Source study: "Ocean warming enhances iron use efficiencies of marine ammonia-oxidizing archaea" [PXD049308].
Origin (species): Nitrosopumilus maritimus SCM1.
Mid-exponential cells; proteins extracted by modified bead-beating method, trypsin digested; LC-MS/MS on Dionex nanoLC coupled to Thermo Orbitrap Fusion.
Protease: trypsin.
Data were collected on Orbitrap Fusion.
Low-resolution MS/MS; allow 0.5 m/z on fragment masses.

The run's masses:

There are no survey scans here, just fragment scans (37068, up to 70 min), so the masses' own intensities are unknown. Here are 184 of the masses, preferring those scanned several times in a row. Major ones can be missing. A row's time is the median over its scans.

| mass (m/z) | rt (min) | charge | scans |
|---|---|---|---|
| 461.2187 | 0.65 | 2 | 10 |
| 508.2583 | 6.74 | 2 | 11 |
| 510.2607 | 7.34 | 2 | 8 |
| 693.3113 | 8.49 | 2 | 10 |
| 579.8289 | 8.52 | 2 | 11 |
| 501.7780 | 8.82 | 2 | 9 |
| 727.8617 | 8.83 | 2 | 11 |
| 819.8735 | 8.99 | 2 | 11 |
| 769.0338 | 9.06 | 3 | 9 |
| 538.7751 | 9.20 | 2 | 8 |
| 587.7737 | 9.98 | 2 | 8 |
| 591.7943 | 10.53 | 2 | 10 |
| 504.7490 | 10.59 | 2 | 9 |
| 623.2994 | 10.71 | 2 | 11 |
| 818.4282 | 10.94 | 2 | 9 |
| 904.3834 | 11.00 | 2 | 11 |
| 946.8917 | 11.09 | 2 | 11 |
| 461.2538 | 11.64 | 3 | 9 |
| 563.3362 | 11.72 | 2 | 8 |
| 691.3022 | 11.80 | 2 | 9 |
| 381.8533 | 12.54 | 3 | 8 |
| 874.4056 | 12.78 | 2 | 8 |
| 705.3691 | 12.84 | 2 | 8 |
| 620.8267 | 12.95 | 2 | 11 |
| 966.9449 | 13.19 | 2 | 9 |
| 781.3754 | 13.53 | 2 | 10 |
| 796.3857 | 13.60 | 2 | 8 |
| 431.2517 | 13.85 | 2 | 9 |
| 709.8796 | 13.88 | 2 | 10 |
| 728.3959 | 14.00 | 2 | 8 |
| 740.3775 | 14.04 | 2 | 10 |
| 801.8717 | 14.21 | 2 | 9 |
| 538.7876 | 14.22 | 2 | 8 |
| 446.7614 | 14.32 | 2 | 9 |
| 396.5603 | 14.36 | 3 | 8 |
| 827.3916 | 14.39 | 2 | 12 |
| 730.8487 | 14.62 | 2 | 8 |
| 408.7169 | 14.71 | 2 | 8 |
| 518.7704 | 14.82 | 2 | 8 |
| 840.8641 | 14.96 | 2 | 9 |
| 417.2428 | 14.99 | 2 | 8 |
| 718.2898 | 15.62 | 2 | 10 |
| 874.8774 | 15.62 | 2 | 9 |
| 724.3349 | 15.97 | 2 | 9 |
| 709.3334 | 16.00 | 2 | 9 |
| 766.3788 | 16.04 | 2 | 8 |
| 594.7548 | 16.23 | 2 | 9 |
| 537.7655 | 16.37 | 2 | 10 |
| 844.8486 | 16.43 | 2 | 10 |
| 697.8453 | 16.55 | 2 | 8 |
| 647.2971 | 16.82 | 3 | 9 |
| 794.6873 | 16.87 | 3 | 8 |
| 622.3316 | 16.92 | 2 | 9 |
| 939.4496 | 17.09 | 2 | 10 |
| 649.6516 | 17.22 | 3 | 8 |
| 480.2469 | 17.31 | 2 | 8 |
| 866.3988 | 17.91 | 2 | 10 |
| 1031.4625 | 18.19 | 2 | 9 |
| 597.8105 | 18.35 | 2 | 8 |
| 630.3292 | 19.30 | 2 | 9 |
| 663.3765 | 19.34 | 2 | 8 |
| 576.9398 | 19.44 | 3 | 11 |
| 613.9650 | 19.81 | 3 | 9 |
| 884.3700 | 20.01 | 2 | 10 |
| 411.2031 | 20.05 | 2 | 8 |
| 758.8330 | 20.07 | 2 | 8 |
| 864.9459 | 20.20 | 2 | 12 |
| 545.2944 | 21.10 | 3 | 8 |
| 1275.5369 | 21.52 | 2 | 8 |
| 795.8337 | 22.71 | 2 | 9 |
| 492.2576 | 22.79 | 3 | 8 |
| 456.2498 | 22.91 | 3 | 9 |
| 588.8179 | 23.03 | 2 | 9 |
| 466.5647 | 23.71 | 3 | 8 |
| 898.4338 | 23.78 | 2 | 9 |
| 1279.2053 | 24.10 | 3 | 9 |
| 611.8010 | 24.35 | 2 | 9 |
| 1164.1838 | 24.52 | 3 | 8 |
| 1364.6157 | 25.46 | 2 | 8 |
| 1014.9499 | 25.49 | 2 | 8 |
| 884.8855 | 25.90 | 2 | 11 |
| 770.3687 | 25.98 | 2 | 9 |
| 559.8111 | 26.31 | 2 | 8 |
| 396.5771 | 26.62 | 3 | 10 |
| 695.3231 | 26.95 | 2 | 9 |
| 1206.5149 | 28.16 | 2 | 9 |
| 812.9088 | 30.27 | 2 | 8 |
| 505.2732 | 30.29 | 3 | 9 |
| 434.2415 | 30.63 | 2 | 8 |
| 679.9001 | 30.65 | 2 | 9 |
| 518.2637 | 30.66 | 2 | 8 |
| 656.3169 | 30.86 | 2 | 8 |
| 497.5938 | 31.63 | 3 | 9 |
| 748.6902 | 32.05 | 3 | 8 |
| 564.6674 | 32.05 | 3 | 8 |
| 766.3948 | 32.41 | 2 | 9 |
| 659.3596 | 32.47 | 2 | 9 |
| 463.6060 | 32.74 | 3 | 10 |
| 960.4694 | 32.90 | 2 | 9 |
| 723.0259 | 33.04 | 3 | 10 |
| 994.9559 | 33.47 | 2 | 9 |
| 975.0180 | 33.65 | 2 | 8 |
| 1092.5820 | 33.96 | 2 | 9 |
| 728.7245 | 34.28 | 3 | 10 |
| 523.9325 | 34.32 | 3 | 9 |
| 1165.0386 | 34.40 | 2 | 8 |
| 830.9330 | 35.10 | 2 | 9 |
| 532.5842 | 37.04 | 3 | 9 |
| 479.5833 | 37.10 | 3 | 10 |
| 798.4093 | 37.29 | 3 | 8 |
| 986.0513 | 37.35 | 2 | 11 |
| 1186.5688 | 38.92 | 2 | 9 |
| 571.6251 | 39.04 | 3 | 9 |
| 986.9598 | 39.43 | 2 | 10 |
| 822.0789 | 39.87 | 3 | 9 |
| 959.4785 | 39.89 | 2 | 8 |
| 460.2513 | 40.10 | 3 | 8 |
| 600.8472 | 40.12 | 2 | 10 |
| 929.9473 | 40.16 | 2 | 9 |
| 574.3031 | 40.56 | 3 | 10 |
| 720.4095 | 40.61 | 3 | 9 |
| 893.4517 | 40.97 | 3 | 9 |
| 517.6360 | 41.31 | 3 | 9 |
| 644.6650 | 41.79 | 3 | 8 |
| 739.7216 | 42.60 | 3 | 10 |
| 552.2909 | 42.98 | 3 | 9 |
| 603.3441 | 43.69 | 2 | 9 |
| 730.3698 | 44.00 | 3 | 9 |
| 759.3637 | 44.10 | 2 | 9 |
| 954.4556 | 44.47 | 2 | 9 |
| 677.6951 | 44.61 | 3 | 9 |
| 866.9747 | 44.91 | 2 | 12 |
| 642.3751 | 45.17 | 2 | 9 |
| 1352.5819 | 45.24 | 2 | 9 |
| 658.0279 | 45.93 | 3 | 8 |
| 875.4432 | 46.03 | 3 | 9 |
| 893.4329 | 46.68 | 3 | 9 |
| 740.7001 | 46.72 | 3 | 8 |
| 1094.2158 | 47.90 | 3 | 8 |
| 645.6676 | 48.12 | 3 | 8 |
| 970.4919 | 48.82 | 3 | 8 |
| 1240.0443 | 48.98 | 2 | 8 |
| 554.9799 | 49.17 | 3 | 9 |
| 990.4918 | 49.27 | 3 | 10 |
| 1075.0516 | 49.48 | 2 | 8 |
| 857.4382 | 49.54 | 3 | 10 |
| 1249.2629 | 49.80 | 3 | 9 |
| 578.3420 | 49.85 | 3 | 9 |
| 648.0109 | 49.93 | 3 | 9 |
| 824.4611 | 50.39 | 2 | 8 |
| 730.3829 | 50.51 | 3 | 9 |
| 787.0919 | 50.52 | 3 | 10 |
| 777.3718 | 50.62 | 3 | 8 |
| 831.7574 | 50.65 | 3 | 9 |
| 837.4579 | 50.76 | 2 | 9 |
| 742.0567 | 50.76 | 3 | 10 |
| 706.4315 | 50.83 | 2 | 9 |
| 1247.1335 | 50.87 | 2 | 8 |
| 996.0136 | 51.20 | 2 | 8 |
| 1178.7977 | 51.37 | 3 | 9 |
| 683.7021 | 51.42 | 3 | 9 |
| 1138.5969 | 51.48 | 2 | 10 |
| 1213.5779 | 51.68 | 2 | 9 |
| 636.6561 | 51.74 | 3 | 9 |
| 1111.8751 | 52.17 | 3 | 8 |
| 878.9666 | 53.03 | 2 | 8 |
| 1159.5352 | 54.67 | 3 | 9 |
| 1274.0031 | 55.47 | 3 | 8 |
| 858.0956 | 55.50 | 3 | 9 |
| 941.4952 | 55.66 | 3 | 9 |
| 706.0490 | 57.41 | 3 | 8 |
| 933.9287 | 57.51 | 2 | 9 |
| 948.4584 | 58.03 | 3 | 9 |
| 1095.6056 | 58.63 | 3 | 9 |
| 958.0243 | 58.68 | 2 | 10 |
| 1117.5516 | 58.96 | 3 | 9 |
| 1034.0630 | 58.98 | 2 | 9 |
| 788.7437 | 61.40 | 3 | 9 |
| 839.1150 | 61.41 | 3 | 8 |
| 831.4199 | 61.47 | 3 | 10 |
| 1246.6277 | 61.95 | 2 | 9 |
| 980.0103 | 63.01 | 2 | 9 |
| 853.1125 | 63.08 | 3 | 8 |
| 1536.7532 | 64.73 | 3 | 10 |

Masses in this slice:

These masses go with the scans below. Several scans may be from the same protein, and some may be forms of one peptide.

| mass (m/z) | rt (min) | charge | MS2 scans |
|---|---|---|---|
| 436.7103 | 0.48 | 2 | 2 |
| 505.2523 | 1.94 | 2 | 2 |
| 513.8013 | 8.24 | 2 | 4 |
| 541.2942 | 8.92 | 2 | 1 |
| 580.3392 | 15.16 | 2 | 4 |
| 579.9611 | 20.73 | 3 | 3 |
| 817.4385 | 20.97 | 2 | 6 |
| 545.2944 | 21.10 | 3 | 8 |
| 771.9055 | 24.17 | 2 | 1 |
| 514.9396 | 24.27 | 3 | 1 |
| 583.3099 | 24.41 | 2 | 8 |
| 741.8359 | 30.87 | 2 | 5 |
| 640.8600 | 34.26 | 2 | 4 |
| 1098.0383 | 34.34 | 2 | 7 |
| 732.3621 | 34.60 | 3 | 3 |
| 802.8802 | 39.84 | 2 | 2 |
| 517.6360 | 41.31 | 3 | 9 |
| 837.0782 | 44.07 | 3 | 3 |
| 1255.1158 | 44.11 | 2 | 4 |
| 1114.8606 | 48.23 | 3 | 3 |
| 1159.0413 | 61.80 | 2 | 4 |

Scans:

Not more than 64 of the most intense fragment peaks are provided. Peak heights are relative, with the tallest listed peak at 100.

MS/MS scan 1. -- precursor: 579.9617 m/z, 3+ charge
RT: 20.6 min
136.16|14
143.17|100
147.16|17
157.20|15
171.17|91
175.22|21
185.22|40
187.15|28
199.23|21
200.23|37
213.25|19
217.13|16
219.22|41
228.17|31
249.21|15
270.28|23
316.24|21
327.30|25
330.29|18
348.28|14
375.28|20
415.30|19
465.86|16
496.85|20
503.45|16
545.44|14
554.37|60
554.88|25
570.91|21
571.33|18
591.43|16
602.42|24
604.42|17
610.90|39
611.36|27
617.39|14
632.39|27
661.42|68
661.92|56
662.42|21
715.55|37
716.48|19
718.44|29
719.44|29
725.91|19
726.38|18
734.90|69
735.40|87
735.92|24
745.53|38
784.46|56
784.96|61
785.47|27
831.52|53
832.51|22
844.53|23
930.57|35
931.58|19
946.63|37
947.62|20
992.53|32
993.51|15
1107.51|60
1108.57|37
Proposed peptide: AVVFTIDGTDKTDAER, 99%
Marked peaks:
m/z 175.22: y1
m/z 375.28: y3
m/z 591.43: y5
m/z 719.44: y6
m/z 992.53: y9
m/z 496.85: y9^2+
m/z 1107.51: y10
m/z 554.37: y10^2+
m/z 610.90: y11^2+
m/z 661.42: y12^2+
m/z 734.90: y13^2+
m/z 784.46: y14^2+
m/z 171.17: b2
m/z 270.28: b3
m/z 157.20: y1-H2O
m/z 545.44: y10-H2O^2+
m/z 143.17: a2
m/z 993.51: y9 isotope
m/z 1108.57: y10 isotope

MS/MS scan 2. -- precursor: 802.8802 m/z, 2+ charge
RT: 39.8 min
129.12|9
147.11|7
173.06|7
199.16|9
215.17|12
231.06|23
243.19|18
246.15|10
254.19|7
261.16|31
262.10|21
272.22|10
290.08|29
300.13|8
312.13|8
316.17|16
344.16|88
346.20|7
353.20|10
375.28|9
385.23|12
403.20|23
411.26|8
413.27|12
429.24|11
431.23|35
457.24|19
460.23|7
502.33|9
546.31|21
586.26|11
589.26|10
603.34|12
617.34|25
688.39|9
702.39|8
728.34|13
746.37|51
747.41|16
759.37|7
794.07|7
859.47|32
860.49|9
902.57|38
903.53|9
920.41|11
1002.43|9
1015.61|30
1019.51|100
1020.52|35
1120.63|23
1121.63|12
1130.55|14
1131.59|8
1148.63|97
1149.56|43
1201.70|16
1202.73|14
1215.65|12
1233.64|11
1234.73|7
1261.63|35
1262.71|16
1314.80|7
Proposed peptide: DDLLEC[Carbamidomethyl]IEADGINK, 99%
Marked peaks:
m/z 147.11: y1
m/z 261.16: y2
m/z 431.23: y4
m/z 546.31: y5
m/z 617.34: y6
m/z 859.47: y8
m/z 1019.51: y9
m/z 1148.63: y10
m/z 1261.63: y11
m/z 231.06: b2
m/z 344.16: b3
m/z 457.24: b4
m/z 586.26: b5
m/z 129.12: y1-H2O
m/z 243.19: y2-H2O
m/z 413.27: y4-H2O
m/z 1002.43: y9-NH3
m/z 1130.55: y10-H2O
m/z 316.17: a3
m/z 429.24: a4
m/z 728.34: b6-H2O or y7-H2O
m/z 746.37: y7 or b6
m/z 794.07: precursor-H2O^2+
m/z 860.49: y8 isotope
m/z 1020.52: y9 isotope
m/z 1149.56: y10 isotope
m/z 1262.71: y11 isotope

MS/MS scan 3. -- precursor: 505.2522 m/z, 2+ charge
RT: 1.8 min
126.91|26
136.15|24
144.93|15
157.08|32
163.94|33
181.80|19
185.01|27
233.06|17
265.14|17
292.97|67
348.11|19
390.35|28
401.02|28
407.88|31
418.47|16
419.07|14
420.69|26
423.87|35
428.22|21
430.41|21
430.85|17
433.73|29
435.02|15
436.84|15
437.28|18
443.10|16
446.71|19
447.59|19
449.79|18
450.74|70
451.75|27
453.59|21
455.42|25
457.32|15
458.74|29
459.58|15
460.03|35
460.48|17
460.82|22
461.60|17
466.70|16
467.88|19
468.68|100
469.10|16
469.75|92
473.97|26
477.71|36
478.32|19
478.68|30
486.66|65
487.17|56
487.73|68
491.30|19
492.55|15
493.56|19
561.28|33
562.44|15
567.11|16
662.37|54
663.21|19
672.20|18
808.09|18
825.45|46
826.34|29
Proposed peptide: SPYTASQGAK, 90%
Marked peaks:
m/z 561.28: y6
m/z 662.37: y7
m/z 825.45: y8
m/z 185.01: b2
m/z 348.11: b3
m/z 157.08: a2
m/z 136.15: imm Y
m/z 562.44: y6 isotope
m/z 663.21: y7 isotope
m/z 826.34: y8 isotope

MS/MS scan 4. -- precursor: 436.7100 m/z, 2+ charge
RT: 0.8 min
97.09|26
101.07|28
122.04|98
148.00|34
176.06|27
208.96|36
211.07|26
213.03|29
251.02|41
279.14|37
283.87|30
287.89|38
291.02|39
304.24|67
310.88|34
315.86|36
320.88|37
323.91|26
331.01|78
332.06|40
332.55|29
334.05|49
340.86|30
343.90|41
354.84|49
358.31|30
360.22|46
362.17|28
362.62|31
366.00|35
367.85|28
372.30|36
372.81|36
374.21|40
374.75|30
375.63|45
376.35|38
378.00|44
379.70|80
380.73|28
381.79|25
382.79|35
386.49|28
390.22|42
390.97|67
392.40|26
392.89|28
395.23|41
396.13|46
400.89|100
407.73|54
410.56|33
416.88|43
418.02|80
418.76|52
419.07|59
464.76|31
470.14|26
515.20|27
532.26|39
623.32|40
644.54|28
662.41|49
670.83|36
Proposed peptide: NPEEVER, 90%
Marked peaks:
m/z 304.24: y2
m/z 532.26: y4
m/z 470.14: b4
m/z 515.20: y4-NH3

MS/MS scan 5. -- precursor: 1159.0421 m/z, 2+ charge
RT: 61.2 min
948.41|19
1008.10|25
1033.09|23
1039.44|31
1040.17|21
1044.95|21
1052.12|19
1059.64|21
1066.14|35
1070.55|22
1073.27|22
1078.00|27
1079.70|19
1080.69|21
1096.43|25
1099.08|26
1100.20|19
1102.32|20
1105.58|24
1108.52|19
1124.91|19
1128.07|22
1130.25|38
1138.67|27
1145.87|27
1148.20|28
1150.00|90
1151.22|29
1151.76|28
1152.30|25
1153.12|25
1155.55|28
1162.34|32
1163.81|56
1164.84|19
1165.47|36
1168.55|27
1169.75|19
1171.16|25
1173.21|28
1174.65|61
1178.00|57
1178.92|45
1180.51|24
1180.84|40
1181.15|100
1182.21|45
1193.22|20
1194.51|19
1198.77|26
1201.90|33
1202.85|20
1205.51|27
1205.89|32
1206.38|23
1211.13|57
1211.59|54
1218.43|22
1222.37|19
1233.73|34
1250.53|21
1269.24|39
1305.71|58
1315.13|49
Proposed peptide: IFAGVDVADETAMNEMFDTLK, 60%
Marked peaks:
m/z 1150.00: precursor-H2O^2+

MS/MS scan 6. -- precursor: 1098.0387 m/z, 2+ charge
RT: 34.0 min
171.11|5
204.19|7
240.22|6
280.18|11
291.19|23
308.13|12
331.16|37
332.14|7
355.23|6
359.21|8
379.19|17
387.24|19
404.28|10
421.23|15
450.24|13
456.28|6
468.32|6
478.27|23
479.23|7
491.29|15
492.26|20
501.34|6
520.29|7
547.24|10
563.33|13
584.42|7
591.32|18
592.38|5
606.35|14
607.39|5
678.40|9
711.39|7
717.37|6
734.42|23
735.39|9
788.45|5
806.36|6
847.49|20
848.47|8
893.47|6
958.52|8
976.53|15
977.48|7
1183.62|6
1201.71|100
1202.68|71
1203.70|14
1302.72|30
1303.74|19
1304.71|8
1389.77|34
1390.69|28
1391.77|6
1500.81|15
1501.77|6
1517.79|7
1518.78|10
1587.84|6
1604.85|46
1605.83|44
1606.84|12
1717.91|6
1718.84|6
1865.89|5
Proposed peptide: VAC[Carbamidomethyl]FISQSTPQEIQDSISGK, 99%
Marked peaks:
m/z 204.19: y2
m/z 291.19: y3
m/z 404.28: y4
m/z 491.29: y5
m/z 606.35: y6
m/z 734.42: y7
m/z 847.49: y8
m/z 1201.71: y11
m/z 1302.72: y12
m/z 1389.77: y13
m/z 1517.79: y14
m/z 1604.85: y15
m/z 1717.91: y16
m/z 171.11: b2
m/z 331.16: b3
m/z 478.27: b4
m/z 591.32: b5
m/z 678.40: b6
m/z 806.36: b7
m/z 893.47: b8
m/z 387.24: y4-NH3
m/z 717.37: y7-NH3
m/z 958.52: y9-H2O
m/z 1183.62: y11-H2O
m/z 1500.81: y14-NH3
m/z 1587.84: y15-NH3
m/z 788.45: b7-H2O
m/z 450.24: a4
m/z 563.33: a5
m/z 976.53: y9 or b9-H2O
m/z 479.23: b4 isotope
m/z 592.38: b5 isotope
m/z 607.39: y6 isotope
m/z 735.39: y7 isotope
m/z 848.47: y8 isotope
m/z 1202.68: y11 isotope
m/z 1303.74: y12 isotope
m/z 1390.69: y13 isotope
m/z 1501.77: y14-NH3 isotope
m/z 1605.83: y15 isotope
m/z 1718.84: y16 isotope

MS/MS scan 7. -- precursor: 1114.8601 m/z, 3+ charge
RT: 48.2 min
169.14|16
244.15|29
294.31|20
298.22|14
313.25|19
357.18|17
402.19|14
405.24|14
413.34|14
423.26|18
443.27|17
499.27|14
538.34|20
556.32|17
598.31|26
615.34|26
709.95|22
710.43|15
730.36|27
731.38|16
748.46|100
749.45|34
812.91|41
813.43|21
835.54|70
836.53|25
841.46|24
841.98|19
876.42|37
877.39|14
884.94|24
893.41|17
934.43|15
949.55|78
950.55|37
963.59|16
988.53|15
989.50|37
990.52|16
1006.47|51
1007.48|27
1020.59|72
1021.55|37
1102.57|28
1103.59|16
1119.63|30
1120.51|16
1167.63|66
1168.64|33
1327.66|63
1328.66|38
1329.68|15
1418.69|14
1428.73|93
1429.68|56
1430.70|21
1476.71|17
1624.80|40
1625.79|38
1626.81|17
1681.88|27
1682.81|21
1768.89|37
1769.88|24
Proposed peptide: NEGTNVDYIINNAGVSGPVTC[Carbamidomethyl]FANSPLDEFK, 99%
Marked peaks:
m/z 294.31: y2
m/z 423.26: y3
m/z 538.34: y4
m/z 748.46: y6
m/z 835.54: y7
m/z 949.55: y8
m/z 1020.59: y9
m/z 1167.63: y10
m/z 1327.66: y11
m/z 1428.73: y12
m/z 1624.80: y14
m/z 812.91: y14^2+
m/z 1681.88: y15
m/z 841.46: y15^2+
m/z 1768.89: y16
m/z 884.94: y16^2+
m/z 934.43: y17^2+
m/z 244.15: b2
m/z 402.19: b4
m/z 615.34: b6
m/z 730.36: b7
m/z 893.41: b8
m/z 1006.47: b9
m/z 1119.63: b10
m/z 1418.69: b13
m/z 709.95: b13^2+
m/z 405.24: y3-H2O
m/z 499.27: b5-NH3
m/z 598.31: b6-NH3
m/z 988.53: b9-H2O
m/z 1102.57: b10-NH3
m/z 989.50: b9-NH3 or y19-H2O^2+
m/z 749.45: y6 isotope
m/z 836.53: y7 isotope
m/z 950.55: y8 isotope
m/z 1007.48: b9 isotope
m/z 1021.55: y9 isotope
m/z 1103.59: b10-NH3 isotope
m/z 1120.51: b10 isotope
m/z 1168.64: y10 isotope
m/z 1328.66: y11 isotope
m/z 1429.68: y12 isotope
m/z 1625.79: y14 isotope
m/z 1682.81: y15 isotope
m/z 1769.88: y16 isotope

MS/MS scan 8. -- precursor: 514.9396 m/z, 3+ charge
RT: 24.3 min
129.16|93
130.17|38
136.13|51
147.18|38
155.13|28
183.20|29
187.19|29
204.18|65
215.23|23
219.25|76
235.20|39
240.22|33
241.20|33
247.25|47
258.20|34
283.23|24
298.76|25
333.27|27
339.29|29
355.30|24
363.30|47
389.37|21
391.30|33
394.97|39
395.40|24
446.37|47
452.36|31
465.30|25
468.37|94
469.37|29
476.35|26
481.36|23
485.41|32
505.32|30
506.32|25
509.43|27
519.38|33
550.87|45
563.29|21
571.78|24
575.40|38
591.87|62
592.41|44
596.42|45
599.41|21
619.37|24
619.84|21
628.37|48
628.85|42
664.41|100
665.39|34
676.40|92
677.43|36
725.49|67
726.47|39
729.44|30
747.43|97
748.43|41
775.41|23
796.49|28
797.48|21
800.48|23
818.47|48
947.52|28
Proposed peptide: KEPLQEAATELEGK, 99%
Marked peaks:
m/z 147.18: y1
m/z 204.18: y2
m/z 333.27: y3
m/z 446.37: y4
m/z 575.40: y5
m/z 676.40: y6
m/z 747.43: y7
m/z 818.47: y8
m/z 947.52: y9
m/z 258.20: b2
m/z 355.30: b3
m/z 468.37: b4
m/z 596.42: b5
m/z 298.76: b5^2+
m/z 725.49: b6
m/z 363.30: b6^2+
m/z 796.49: b7
m/z 129.16: y1-H2O
m/z 187.19: y2-NH3
m/z 800.48: y8-H2O
m/z 465.30: y9-H2O^2+
m/z 240.22: b2-H2O
m/z 469.37: b4 isotope
m/z 677.43: y6 isotope
m/z 726.47: b6 isotope
m/z 748.43: y7 isotope

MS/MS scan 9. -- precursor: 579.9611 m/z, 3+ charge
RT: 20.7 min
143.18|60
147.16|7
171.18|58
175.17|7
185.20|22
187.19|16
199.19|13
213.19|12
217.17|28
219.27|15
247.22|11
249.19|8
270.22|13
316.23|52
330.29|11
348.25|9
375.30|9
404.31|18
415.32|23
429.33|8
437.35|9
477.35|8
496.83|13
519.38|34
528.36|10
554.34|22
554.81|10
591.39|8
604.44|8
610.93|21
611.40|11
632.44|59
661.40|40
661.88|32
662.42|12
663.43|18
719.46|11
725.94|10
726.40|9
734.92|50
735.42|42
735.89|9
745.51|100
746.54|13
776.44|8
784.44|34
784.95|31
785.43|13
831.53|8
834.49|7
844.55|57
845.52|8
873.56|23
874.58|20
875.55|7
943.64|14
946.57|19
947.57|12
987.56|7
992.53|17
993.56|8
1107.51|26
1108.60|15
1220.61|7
The same precursor as scan 1 and at about the same time. Shared peaks include that scan's y9, y9^2+, y10, y10^2+, y11^2+, y12^2+, y13^2+ and y14^2+.
Proposed peptide: AVVFTIDGTDKTDAER, 99%
Marked peaks:
m/z 175.17: y1
m/z 375.30: y3
m/z 591.39: y5
m/z 719.46: y6
m/z 834.49: y7
m/z 992.53: y9
m/z 496.83: y9^2+
m/z 1107.51: y10
m/z 554.34: y10^2+
m/z 1220.61: y11
m/z 610.93: y11^2+
m/z 661.40: y12^2+
m/z 734.92: y13^2+
m/z 784.44: y14^2+
m/z 171.18: b2
m/z 270.22: b3
m/z 316.23: b6^2+
m/z 725.94: y13-H2O^2+
m/z 143.18: a2
m/z 993.56: y9 isotope
m/z 1108.60: y10 isotope

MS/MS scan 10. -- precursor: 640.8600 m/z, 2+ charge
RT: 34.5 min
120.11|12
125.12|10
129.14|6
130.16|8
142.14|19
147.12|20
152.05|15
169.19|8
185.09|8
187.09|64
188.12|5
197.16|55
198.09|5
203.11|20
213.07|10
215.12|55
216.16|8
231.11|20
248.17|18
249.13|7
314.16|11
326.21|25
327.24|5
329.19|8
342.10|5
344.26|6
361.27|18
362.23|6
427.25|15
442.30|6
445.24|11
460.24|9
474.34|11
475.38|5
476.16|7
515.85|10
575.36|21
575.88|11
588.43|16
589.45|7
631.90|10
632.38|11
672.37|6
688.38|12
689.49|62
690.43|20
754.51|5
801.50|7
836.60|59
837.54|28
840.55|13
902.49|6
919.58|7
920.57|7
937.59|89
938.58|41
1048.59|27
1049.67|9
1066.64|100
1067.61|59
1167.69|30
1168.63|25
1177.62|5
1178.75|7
Proposed peptide: LTETFTNLLTK, 99%
Marked peaks:
m/z 147.12: y1
m/z 248.17: y2
m/z 361.27: y3
m/z 474.34: y4
m/z 588.43: y5
m/z 689.49: y6
m/z 836.60: y7
m/z 937.59: y8
m/z 1066.64: y9
m/z 1167.69: y10
m/z 215.12: b2
m/z 445.24: b4
m/z 129.14: y1-H2O
m/z 130.16: y1-NH3
m/z 231.11: y2-NH3
m/z 672.37: y6-NH3
m/z 919.58: y8-H2O
m/z 1048.59: y9-H2O
m/z 197.16: b2-H2O
m/z 326.21: b3-H2O
m/z 427.25: b4-H2O
m/z 902.49: b8-H2O
m/z 187.09: a2
m/z 575.36: y10-H2O^2+ or b5-NH3
m/z 631.90: precursor-H2O^2+
m/z 120.11: imm F
m/z 362.23: y3 isotope
m/z 589.45: y5 isotope
m/z 690.43: y6 isotope
m/z 837.54: y7 isotope
m/z 938.58: y8 isotope
m/z 1049.67: y9-H2O isotope
m/z 1067.61: y9 isotope
m/z 1168.63: y10 isotope

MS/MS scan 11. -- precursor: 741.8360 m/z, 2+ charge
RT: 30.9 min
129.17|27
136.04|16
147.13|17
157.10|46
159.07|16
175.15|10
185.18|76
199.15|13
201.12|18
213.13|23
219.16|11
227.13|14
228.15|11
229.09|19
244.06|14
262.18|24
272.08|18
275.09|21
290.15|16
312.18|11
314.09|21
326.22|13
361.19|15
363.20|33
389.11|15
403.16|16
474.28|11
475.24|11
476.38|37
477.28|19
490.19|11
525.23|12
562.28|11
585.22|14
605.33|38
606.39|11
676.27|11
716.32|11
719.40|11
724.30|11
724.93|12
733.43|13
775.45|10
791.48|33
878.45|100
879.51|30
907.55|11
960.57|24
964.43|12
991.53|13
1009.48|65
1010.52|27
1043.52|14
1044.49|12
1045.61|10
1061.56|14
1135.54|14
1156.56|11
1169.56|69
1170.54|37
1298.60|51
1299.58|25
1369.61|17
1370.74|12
Proposed peptide: LAEC[Carbamidomethyl]MSWELTDK, 99%
Marked peaks:
m/z 147.13: y1
m/z 262.18: y2
m/z 363.20: y3
m/z 476.38: y4
m/z 791.48: y6
m/z 878.45: y7
m/z 1009.48: y8
m/z 1169.56: y9
m/z 585.22: y9^2+
m/z 1298.60: y10
m/z 1369.61: y11
m/z 185.18: b2
m/z 314.09: b3
m/z 474.28: b4
m/z 129.17: y1-H2O
m/z 991.53: y8-H2O
m/z 157.10: a2
m/z 605.33: y5 or b5
m/z 159.07: imm W
m/z 879.51: y7 isotope
m/z 1010.52: y8 isotope
m/z 1170.54: y9 isotope
m/z 1299.58: y10 isotope
m/z 1370.74: y11 isotope

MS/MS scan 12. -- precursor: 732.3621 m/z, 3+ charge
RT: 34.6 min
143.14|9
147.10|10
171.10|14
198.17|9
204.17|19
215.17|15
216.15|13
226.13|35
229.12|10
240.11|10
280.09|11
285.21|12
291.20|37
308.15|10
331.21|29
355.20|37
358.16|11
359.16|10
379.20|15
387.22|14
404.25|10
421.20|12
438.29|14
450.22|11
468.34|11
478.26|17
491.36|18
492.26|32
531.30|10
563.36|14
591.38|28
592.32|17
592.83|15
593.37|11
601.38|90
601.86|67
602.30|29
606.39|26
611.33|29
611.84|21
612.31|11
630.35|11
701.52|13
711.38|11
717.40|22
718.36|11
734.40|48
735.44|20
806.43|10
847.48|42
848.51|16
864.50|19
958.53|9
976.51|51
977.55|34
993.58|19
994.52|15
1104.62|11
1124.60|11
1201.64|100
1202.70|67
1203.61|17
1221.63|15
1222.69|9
The same neutral mass as scan 6, at another charge. Shared peaks include that scan's y2, y3, y4, y5, y6, y7, y8 and y11.
Proposed peptide: VAC[Carbamidomethyl]FISQSTPQEIQDSISGK, 99%
Marked peaks:
m/z 147.10: y1
m/z 204.17: y2
m/z 291.20: y3
m/z 404.25: y4
m/z 491.36: y5
m/z 606.39: y6
m/z 734.40: y7
m/z 847.48: y8
m/z 976.51: y9
m/z 1104.62: y10
m/z 1201.64: y11
m/z 601.38: y11^2+
m/z 171.10: b2
m/z 331.21: b3
m/z 478.26: b4
m/z 591.38: b5
m/z 806.43: b7
m/z 387.22: y4-NH3
m/z 717.40: y7-NH3
m/z 958.53: y9-H2O
m/z 143.14: a2
m/z 450.22: a4
m/z 563.36: a5
m/z 718.36: y7-NH3 isotope
m/z 735.44: y7 isotope
m/z 848.51: y8 isotope
m/z 977.55: y9 isotope
m/z 1202.70: y11 isotope

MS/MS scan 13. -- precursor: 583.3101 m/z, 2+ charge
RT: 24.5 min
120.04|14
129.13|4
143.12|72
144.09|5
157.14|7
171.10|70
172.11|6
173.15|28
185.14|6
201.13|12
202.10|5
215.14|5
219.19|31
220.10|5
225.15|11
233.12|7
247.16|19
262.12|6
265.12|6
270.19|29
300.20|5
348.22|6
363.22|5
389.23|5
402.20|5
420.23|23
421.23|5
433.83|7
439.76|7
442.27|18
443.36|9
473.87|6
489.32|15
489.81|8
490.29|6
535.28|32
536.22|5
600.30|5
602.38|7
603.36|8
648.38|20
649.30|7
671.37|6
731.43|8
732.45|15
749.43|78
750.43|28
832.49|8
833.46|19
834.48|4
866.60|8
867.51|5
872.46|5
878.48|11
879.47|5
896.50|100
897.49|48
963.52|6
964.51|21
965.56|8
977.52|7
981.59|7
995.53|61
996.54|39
Compared with scan 9, the neutral mass is about 572.26 Da lighter. The peaks in common include scan 9's b2 and b3. Shifted by that mass: that scan's y7 to 262.12 (y2 here), y9 to 420.23 (y4 here), y10 to 535.28 (y5 here), y11 to 648.38 (y6 here).
Proposed peptide: AVVFTIDGTDK, 99%
Marked peaks:
m/z 262.12: y2
m/z 363.22: y3
m/z 420.23: y4
m/z 535.28: y5
m/z 648.38: y6
m/z 749.43: y7
m/z 896.50: y8
m/z 995.53: y9
m/z 171.10: b2
m/z 270.19: b3
m/z 129.13: y1-H2O
m/z 402.20: y4-H2O
m/z 731.43: y7-H2O
m/z 732.45: y7-NH3
m/z 878.48: y8-H2O
m/z 977.52: y9-H2O
m/z 489.32: y9-H2O^2+
m/z 143.12: a2
m/z 389.23: a4
m/z 120.04: imm F
m/z 421.23: y4 isotope
m/z 536.22: y5 isotope
m/z 649.30: y6 isotope
m/z 750.43: y7 isotope
m/z 897.49: y8 isotope
m/z 996.54: y9 isotope

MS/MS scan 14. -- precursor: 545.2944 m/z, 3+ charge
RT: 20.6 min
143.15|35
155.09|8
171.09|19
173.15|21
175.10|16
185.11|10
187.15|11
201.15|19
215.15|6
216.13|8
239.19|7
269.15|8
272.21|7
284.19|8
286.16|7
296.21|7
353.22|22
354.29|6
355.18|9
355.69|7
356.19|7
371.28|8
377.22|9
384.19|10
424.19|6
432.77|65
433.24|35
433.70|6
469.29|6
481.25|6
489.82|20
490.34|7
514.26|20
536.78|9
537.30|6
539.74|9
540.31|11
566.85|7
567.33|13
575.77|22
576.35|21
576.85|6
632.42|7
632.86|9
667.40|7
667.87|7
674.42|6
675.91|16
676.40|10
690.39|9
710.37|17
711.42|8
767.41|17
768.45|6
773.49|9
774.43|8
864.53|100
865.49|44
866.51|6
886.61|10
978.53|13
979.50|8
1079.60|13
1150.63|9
Proposed peptide: GIISIATNPGPVHSDR, 99%
Marked peaks:
m/z 175.10: y1
m/z 377.22: y3
m/z 514.26: y4
m/z 710.37: y6
m/z 355.69: y6^2+
m/z 767.41: y7
m/z 864.53: y8
m/z 432.77: y8^2+
m/z 978.53: y9
m/z 489.82: y9^2+
m/z 1079.60: y10
m/z 540.31: y10^2+
m/z 1150.63: y11
m/z 575.77: y11^2+
m/z 632.42: y12^2+
m/z 675.91: y13^2+
m/z 171.09: b2
m/z 284.19: b3
m/z 371.28: b4
m/z 272.21: y2-H2O
m/z 566.85: y11-H2O^2+
m/z 353.22: b4-H2O
m/z 537.30: b6-H2O
m/z 143.15: a2
m/z 384.19: y7^2+ or y11^3+
m/z 354.29: b4-H2O isotope
m/z 711.42: y6 isotope
m/z 768.45: y7 isotope
m/z 865.49: y8 isotope
m/z 979.50: y9 isotope

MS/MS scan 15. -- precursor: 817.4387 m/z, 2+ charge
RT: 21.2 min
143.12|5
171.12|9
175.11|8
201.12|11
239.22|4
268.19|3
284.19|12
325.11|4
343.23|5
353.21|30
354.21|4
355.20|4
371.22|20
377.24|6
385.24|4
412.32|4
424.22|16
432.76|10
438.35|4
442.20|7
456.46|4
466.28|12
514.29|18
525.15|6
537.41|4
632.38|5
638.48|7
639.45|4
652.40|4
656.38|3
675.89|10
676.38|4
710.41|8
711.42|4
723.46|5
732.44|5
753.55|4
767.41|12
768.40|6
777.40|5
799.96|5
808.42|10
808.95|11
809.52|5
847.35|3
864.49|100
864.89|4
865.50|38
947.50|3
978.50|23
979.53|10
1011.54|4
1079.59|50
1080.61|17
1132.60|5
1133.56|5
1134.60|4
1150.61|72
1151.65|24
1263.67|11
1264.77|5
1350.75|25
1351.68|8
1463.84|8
The same neutral mass as scan 14, at another charge. Shared peaks include scan 14's y7, y8, y8^2+, y9, y10, y11, y12^2+ and y13^2+.
Proposed peptide: GIISIATNPGPVHSDR, 99%
Marked peaks:
m/z 175.11: y1
m/z 377.24: y3
m/z 514.29: y4
m/z 710.41: y6
m/z 767.41: y7
m/z 864.49: y8
m/z 432.76: y8^2+
m/z 978.50: y9
m/z 1079.59: y10
m/z 1150.61: y11
m/z 1263.67: y12
m/z 632.38: y12^2+
m/z 1350.75: y13
m/z 675.89: y13^2+
m/z 1463.84: y14
m/z 732.44: y14^2+
m/z 171.12: b2
m/z 284.19: b3
m/z 371.22: b4
m/z 656.38: b7
m/z 847.35: y8-NH3
m/z 1132.60: y11-H2O
m/z 1133.56: y11-NH3
m/z 723.46: y14-H2O^2+
m/z 353.21: b4-H2O
m/z 466.28: b5-H2O
m/z 537.41: b6-H2O
m/z 638.48: b7-H2O
m/z 753.55: b8-NH3
m/z 143.12: a2
m/z 343.23: a4
m/z 456.46: a5
m/z 808.42: precursor-H2O^2+
m/z 711.42: y6 isotope
m/z 768.40: y7 isotope
m/z 979.53: y9 isotope
m/z 1080.61: y10 isotope
m/z 1134.60: y11-NH3 isotope
m/z 1151.65: y11 isotope
m/z 1264.77: y12 isotope
m/z 1351.68: y13 isotope

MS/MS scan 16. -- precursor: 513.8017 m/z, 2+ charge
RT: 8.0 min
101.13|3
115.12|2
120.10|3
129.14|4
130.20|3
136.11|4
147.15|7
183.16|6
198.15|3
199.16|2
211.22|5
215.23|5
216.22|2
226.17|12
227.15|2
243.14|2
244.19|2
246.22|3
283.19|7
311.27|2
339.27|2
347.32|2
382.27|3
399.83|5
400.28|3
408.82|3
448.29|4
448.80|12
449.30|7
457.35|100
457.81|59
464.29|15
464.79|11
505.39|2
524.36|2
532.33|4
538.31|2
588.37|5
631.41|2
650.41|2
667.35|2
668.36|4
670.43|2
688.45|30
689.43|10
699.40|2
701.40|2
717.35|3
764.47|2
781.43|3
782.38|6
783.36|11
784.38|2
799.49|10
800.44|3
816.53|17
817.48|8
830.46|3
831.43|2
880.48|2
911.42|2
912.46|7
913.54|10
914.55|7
Proposed peptide: IPQGVNATVK, 99%
Marked peaks:
m/z 147.15: y1
m/z 246.22: y2
m/z 347.32: y3
m/z 532.33: y5
m/z 631.41: y6
m/z 688.45: y7
m/z 816.53: y8
m/z 408.82: y8^2+
m/z 913.54: y9
m/z 457.35: y9^2+
m/z 211.22: b2
m/z 339.27: b3
m/z 781.43: b8
m/z 880.48: b9
m/z 129.14: y1-H2O
m/z 670.43: y7-H2O
m/z 799.49: y8-NH3
m/z 764.47: b8-NH3
m/z 183.16: a2
m/z 311.27: a3
m/z 689.43: y7 isotope
m/z 800.44: y8-NH3 isotope
m/z 817.48: y8 isotope
m/z 914.55: y9 isotope

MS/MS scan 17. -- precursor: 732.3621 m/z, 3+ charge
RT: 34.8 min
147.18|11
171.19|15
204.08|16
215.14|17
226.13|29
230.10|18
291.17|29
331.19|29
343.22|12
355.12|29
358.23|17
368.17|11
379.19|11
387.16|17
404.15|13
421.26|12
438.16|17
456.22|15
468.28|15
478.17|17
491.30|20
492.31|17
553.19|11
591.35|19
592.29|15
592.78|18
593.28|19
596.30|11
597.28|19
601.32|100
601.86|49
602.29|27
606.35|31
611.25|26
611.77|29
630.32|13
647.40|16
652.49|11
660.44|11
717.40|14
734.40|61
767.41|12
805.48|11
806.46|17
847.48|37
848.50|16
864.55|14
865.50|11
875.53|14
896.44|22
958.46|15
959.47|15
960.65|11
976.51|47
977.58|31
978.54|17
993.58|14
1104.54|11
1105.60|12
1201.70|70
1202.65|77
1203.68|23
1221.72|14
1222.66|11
Same precursor as scan 12 and at about the same time. The peaks in common include that scan's y5, y6, y7, y8, y9, y10, y11 and y11^2+.
Proposed peptide: VAC[Carbamidomethyl]FISQSTPQEIQDSISGK, 99%
Marked peaks:
m/z 147.18: y1
m/z 204.08: y2
m/z 291.17: y3
m/z 491.30: y5
m/z 606.35: y6
m/z 734.40: y7
m/z 847.48: y8
m/z 976.51: y9
m/z 1104.54: y10
m/z 1201.70: y11
m/z 601.32: y11^2+
m/z 171.19: b2
m/z 331.19: b3
m/z 478.17: b4
m/z 591.35: b5
m/z 806.46: b7
m/z 896.44: b16^2+
m/z 717.40: y7-NH3
m/z 959.47: y9-NH3
m/z 660.44: b6-H2O
m/z 875.53: b8-H2O
m/z 848.50: y8 isotope
m/z 960.65: y9-NH3 isotope
m/z 977.58: y9 isotope

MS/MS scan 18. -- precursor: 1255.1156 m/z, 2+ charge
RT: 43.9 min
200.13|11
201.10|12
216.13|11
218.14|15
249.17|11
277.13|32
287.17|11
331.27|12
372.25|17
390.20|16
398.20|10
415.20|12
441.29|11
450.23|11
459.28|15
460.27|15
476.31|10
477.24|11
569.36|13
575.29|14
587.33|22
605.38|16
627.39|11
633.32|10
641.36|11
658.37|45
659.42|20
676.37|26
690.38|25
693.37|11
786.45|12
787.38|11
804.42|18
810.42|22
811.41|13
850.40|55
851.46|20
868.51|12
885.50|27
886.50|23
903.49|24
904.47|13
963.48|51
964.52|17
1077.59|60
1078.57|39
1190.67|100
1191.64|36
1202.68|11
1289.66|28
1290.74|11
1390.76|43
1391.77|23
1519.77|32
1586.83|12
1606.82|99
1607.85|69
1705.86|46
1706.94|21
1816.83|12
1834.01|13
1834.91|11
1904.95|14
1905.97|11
Proposed peptide: EFLSQAQVSETVLNLC[Carbamidomethyl]DDEIAK, 99%
Marked peaks:
m/z 218.14: y2
m/z 331.27: y3
m/z 460.27: y4
m/z 575.29: y5
m/z 690.38: y6
m/z 850.40: y7
m/z 963.48: y8
m/z 1077.59: y9
m/z 1190.67: y10
m/z 1289.66: y11
m/z 1390.76: y12
m/z 1519.77: y13
m/z 1606.82: y14
m/z 1705.86: y15
m/z 1834.01: y16
m/z 1904.95: y17
m/z 277.13: b2
m/z 390.20: b3
m/z 477.24: b4
m/z 605.38: b5
m/z 676.37: b6
m/z 804.42: b7
m/z 903.49: b8
m/z 200.13: y2-H2O
m/z 201.10: y2-NH3
m/z 1816.83: y16-NH3
m/z 372.25: b3-H2O
m/z 459.28: b4-H2O
m/z 587.33: b5-H2O
m/z 658.37: b6-H2O
m/z 786.45: b7-H2O
m/z 885.50: b8-H2O
m/z 1202.68: b11-H2O
m/z 249.17: a2
m/z 851.46: y7 isotope
m/z 904.47: b8 isotope
m/z 964.52: y8 isotope
m/z 1078.57: y9 isotope
m/z 1191.64: y10 isotope
m/z 1290.74: y11 isotope
m/z 1391.77: y12 isotope
m/z 1607.85: y14 isotope
m/z 1706.94: y15 isotope
m/z 1834.91: y16 isotope
m/z 1905.97: y17 isotope

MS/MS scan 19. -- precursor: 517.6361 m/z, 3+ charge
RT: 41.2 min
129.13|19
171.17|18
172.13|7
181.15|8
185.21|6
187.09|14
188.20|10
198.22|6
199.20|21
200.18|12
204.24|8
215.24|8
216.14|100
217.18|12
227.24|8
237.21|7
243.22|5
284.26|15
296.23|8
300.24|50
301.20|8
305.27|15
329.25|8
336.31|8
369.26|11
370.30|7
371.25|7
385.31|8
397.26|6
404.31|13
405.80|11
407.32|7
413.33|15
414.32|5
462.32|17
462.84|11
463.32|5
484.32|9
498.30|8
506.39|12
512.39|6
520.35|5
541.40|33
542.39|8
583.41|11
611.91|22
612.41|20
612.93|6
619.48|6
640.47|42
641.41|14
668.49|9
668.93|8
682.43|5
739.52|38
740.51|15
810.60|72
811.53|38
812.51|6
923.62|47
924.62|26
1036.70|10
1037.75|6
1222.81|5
Proposed peptide: TNIGEILAVVHVTGK, 99%
Marked peaks:
m/z 204.24: y2
m/z 305.27: y3
m/z 404.31: y4
m/z 541.40: y5
m/z 640.47: y6
m/z 739.52: y7
m/z 810.60: y8
m/z 405.80: y8^2+
m/z 923.62: y9
m/z 462.32: y9^2+
m/z 1036.70: y10
m/z 583.41: y11^2+
m/z 1222.81: y12
m/z 611.91: y12^2+
m/z 668.49: y13^2+
m/z 484.32: y14^3+
m/z 216.14: b2
m/z 329.25: b3
m/z 129.13: y1-H2O
m/z 187.09: y2-NH3
m/z 198.22: b2-H2O
m/z 199.20: b2-NH3
m/z 369.26: b4-NH3
m/z 498.30: b5-NH3
m/z 542.39: y5 isotope
m/z 641.41: y6 isotope
m/z 740.51: y7 isotope
m/z 811.53: y8 isotope
m/z 924.62: y9 isotope
m/z 1037.75: y10 isotope

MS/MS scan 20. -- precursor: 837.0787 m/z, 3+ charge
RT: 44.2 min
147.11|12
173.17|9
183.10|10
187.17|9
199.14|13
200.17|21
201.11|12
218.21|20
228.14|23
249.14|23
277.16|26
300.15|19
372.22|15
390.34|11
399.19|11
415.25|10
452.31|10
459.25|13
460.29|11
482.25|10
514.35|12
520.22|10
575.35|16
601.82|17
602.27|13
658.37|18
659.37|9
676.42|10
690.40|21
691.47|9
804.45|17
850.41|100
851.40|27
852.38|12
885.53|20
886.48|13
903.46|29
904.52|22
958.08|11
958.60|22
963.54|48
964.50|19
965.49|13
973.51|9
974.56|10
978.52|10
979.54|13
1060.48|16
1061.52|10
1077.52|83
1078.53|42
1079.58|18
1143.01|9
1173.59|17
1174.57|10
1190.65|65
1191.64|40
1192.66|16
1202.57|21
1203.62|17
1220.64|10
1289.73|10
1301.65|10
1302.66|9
The same neutral mass as scan 18, at another charge and at about the same time. Shared peaks include scan 18's y4, y5, y6, y7, y8, y9, y10 and y11.
Proposed peptide: EFLSQAQVSETVLNLC[Carbamidomethyl]DDEIAK, 99%
Marked peaks:
m/z 147.11: y1
m/z 218.21: y2
m/z 460.29: y4
m/z 575.35: y5
m/z 690.40: y6
m/z 850.41: y7
m/z 963.54: y8
m/z 482.25: y8^2+
m/z 1077.52: y9
m/z 1190.65: y10
m/z 1289.73: y11
m/z 277.16: b2
m/z 390.34: b3
m/z 676.42: b6
m/z 804.45: b7
m/z 903.46: b8
m/z 1220.64: b11
m/z 200.17: y2-H2O
m/z 372.22: b3-H2O
m/z 459.25: b4-H2O
m/z 658.37: b6-H2O
m/z 885.53: b8-H2O
m/z 973.51: b9-NH3
m/z 1202.57: b11-H2O
m/z 601.82: b11-H2O^2+
m/z 1301.65: b12-H2O
m/z 249.14: a2
m/z 1060.48: y9-NH3 or y19^2+
m/z 691.47: y6 isotope
m/z 851.40: y7 isotope
m/z 904.52: b8 isotope
m/z 964.50: y8 isotope
m/z 1078.53: y9 isotope
m/z 1191.64: y10 isotope
m/z 1203.62: b11-H2O isotope
m/z 1302.66: b12-H2O isotope

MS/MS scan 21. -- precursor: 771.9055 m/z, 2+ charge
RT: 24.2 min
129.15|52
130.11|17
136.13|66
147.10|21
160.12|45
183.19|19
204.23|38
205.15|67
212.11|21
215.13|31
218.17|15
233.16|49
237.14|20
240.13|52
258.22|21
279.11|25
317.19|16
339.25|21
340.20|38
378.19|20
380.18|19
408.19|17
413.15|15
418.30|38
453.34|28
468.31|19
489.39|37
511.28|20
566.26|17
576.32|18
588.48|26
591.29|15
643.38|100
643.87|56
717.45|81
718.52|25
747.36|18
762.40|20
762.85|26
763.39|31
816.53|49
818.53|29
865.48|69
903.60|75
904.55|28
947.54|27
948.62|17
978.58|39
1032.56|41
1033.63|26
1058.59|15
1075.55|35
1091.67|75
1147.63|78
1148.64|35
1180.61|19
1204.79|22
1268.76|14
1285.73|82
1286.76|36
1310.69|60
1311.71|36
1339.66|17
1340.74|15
The same neutral mass as scan 8, at another charge and at about the same time. Recurring here: scan 8's b2, b4, y1, y2, y7, y8 and y9.
Proposed peptide: KEPLQEAATELEGK, 99%
Marked peaks:
m/z 147.10: y1
m/z 204.23: y2
m/z 747.36: y7
m/z 818.53: y8
m/z 947.54: y9
m/z 1075.55: y10
m/z 1285.73: y12
m/z 643.38: y12^2+
m/z 258.22: b2
m/z 468.31: b4
m/z 1339.66: b12
m/z 129.15: y1-H2O
m/z 1058.59: y10-NH3
m/z 1268.76: y12-NH3
m/z 240.13: b2-H2O
m/z 763.39: precursor-H2O^2+
m/z 948.62: y9 isotope
m/z 1286.76: y12 isotope
m/z 1340.74: b12 isotope

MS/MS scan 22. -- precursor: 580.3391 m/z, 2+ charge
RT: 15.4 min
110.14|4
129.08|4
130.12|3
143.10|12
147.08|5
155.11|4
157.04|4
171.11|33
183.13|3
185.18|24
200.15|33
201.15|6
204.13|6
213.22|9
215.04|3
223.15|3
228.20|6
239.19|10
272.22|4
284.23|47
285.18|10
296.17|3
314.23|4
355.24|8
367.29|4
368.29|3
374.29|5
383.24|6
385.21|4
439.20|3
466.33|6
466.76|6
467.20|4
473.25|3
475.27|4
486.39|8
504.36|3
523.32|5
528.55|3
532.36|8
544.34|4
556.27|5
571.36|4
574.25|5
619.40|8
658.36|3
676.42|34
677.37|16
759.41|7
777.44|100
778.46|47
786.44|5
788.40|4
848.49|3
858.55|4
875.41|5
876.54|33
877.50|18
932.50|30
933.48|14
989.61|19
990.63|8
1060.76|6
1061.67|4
Proposed peptide: VALVTGSGTGIGK, 99%
Marked peaks:
m/z 147.08: y1
m/z 204.13: y2
m/z 374.29: y4
m/z 475.27: y5
m/z 532.36: y6
m/z 619.40: y7
m/z 676.42: y8
m/z 777.44: y9
m/z 876.54: y10
m/z 989.61: y11
m/z 1060.76: y12
m/z 171.11: b2
m/z 284.23: b3
m/z 383.24: b4
m/z 786.44: b9
m/z 129.08: y1-H2O
m/z 658.36: y8-H2O
m/z 759.41: y9-H2O
m/z 858.55: y10-H2O
m/z 466.33: b5-H2O
m/z 523.32: b6-H2O
m/z 143.10: a2
m/z 355.24: a4
m/z 571.36: precursor-H2O^2+
m/z 677.37: y8 isotope
m/z 778.46: y9 isotope
m/z 877.50: y10 isotope
m/z 990.63: y11 isotope
m/z 1061.67: y12 isotope

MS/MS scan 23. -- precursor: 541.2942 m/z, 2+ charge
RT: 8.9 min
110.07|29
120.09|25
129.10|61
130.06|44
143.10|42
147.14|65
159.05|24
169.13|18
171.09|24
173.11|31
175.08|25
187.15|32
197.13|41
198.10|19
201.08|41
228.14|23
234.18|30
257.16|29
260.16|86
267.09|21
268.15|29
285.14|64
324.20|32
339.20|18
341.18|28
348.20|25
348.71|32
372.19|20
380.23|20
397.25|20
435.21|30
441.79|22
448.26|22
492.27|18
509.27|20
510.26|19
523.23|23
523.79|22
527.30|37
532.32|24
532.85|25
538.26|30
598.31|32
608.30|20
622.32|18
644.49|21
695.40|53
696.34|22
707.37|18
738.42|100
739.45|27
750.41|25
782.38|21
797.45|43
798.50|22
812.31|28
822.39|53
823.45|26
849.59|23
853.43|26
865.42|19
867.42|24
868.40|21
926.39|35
Proposed peptide: FHSHVVDIK, 99%
Marked peaks:
m/z 147.14: y1
m/z 260.16: y2
m/z 797.45: y7
m/z 285.14: b2
m/z 372.19: b3
m/z 509.27: b4
m/z 608.30: b5
m/z 707.37: b6
m/z 822.39: b7
m/z 129.10: y1-H2O
m/z 267.09: b2-H2O
m/z 257.16: a2
m/z 532.32: precursor-H2O^2+
m/z 110.07: imm H
m/z 798.50: y7 isotope
m/z 823.45: b7 isotope

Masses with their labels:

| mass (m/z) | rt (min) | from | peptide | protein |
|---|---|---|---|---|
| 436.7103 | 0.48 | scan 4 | NPEEVER | Short-chain dehydrogenase/reductase SDR (A9A3K7) |
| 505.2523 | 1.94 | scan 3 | SPYTASQGAK | Short-chain dehydrogenase/reductase SDR (A9A3K7) |
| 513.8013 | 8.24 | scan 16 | IPQGVNATVK | Short-chain dehydrogenase/reductase SDR (A9A3K7) |
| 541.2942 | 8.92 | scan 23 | FHSHVVDIK | Short-chain dehydrogenase/reductase SDR (A9A3K7) |
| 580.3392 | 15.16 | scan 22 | VALVTGSGTGIGK | Short-chain dehydrogenase/reductase SDR (A9A3K7) |
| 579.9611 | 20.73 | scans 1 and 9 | AVVFTIDGTDKTDAER | Short-chain dehydrogenase/reductase SDR (A9A3K7) |
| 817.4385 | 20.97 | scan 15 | GIISIATNPGPVHSDR | Short-chain dehydrogenase/reductase SDR (A9A3K7) |
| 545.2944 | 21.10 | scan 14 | GIISIATNPGPVHSDR | Short-chain dehydrogenase/reductase SDR (A9A3K7) |
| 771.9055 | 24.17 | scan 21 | KEPLQEAATELEGK | Short-chain dehydrogenase/reductase SDR (A9A3K7) |
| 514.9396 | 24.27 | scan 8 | KEPLQEAATELEGK | Short-chain dehydrogenase/reductase SDR (A9A3K7) |
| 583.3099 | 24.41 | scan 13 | AVVFTIDGTDK | Short-chain dehydrogenase/reductase SDR (A9A3K7) |
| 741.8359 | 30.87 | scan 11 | LAEC[Carbamidomethyl]MSWELTDK | Short-chain dehydrogenase/reductase SDR (A9A3K7) |
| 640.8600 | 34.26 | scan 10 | LTETFTNLLTK | Short-chain dehydrogenase/reductase SDR (A9A3K7) |
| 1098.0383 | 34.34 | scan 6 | VAC[Carbamidomethyl]FISQSTPQEIQDSISGK | Short-chain dehydrogenase/reductase SDR (A9A3K7) |
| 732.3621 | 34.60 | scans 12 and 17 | VAC[Carbamidomethyl]FISQSTPQEIQDSISGK | Short-chain dehydrogenase/reductase SDR (A9A3K7) |
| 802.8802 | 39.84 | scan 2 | DDLLEC[Carbamidomethyl]IEADGINK | Short-chain dehydrogenase/reductase SDR (A9A3K7) |
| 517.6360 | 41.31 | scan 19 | TNIGEILAVVHVTGK | Short-chain dehydrogenase/reductase SDR (A9A3K7) |
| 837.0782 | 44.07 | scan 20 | EFLSQAQVSETVLNLC[Carbamidomethyl]DDEIAK | Short-chain dehydrogenase/reductase SDR (A9A3K7) |
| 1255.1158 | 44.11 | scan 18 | EFLSQAQVSETVLNLC[Carbamidomethyl]DDEIAK | Short-chain dehydrogenase/reductase SDR (A9A3K7) |
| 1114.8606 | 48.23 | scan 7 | NEGTNVDYIINNAGVSGPVTC[Carbamidomethyl]FANSPLDEFK | Short-chain dehydrogenase/reductase SDR (A9A3K7) |
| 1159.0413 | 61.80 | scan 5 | IFAGVDVADETAMNEMFDTLK (uncertain) | Short-chain dehydrogenase/reductase SDR (A9A3K7), if the peptide is right |

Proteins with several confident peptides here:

- Scans 1, 2, 3, 4, 6, 7, 8, 9, 10, 11, 12, 13, 14, 15, 16, 17, 18, 19, 20, 21, 22 and 23: 16 peptides of Short-chain dehydrogenase/reductase SDR (Nmar_1043, A9A3K7). These scans cover residues 8-20, 40-63, 85-115, 164-173, 176-203, 235-248, 267-277, 297-318, 354-369, 384-419 and 426-440 of its 588 residues. Scan 5 may belong here too.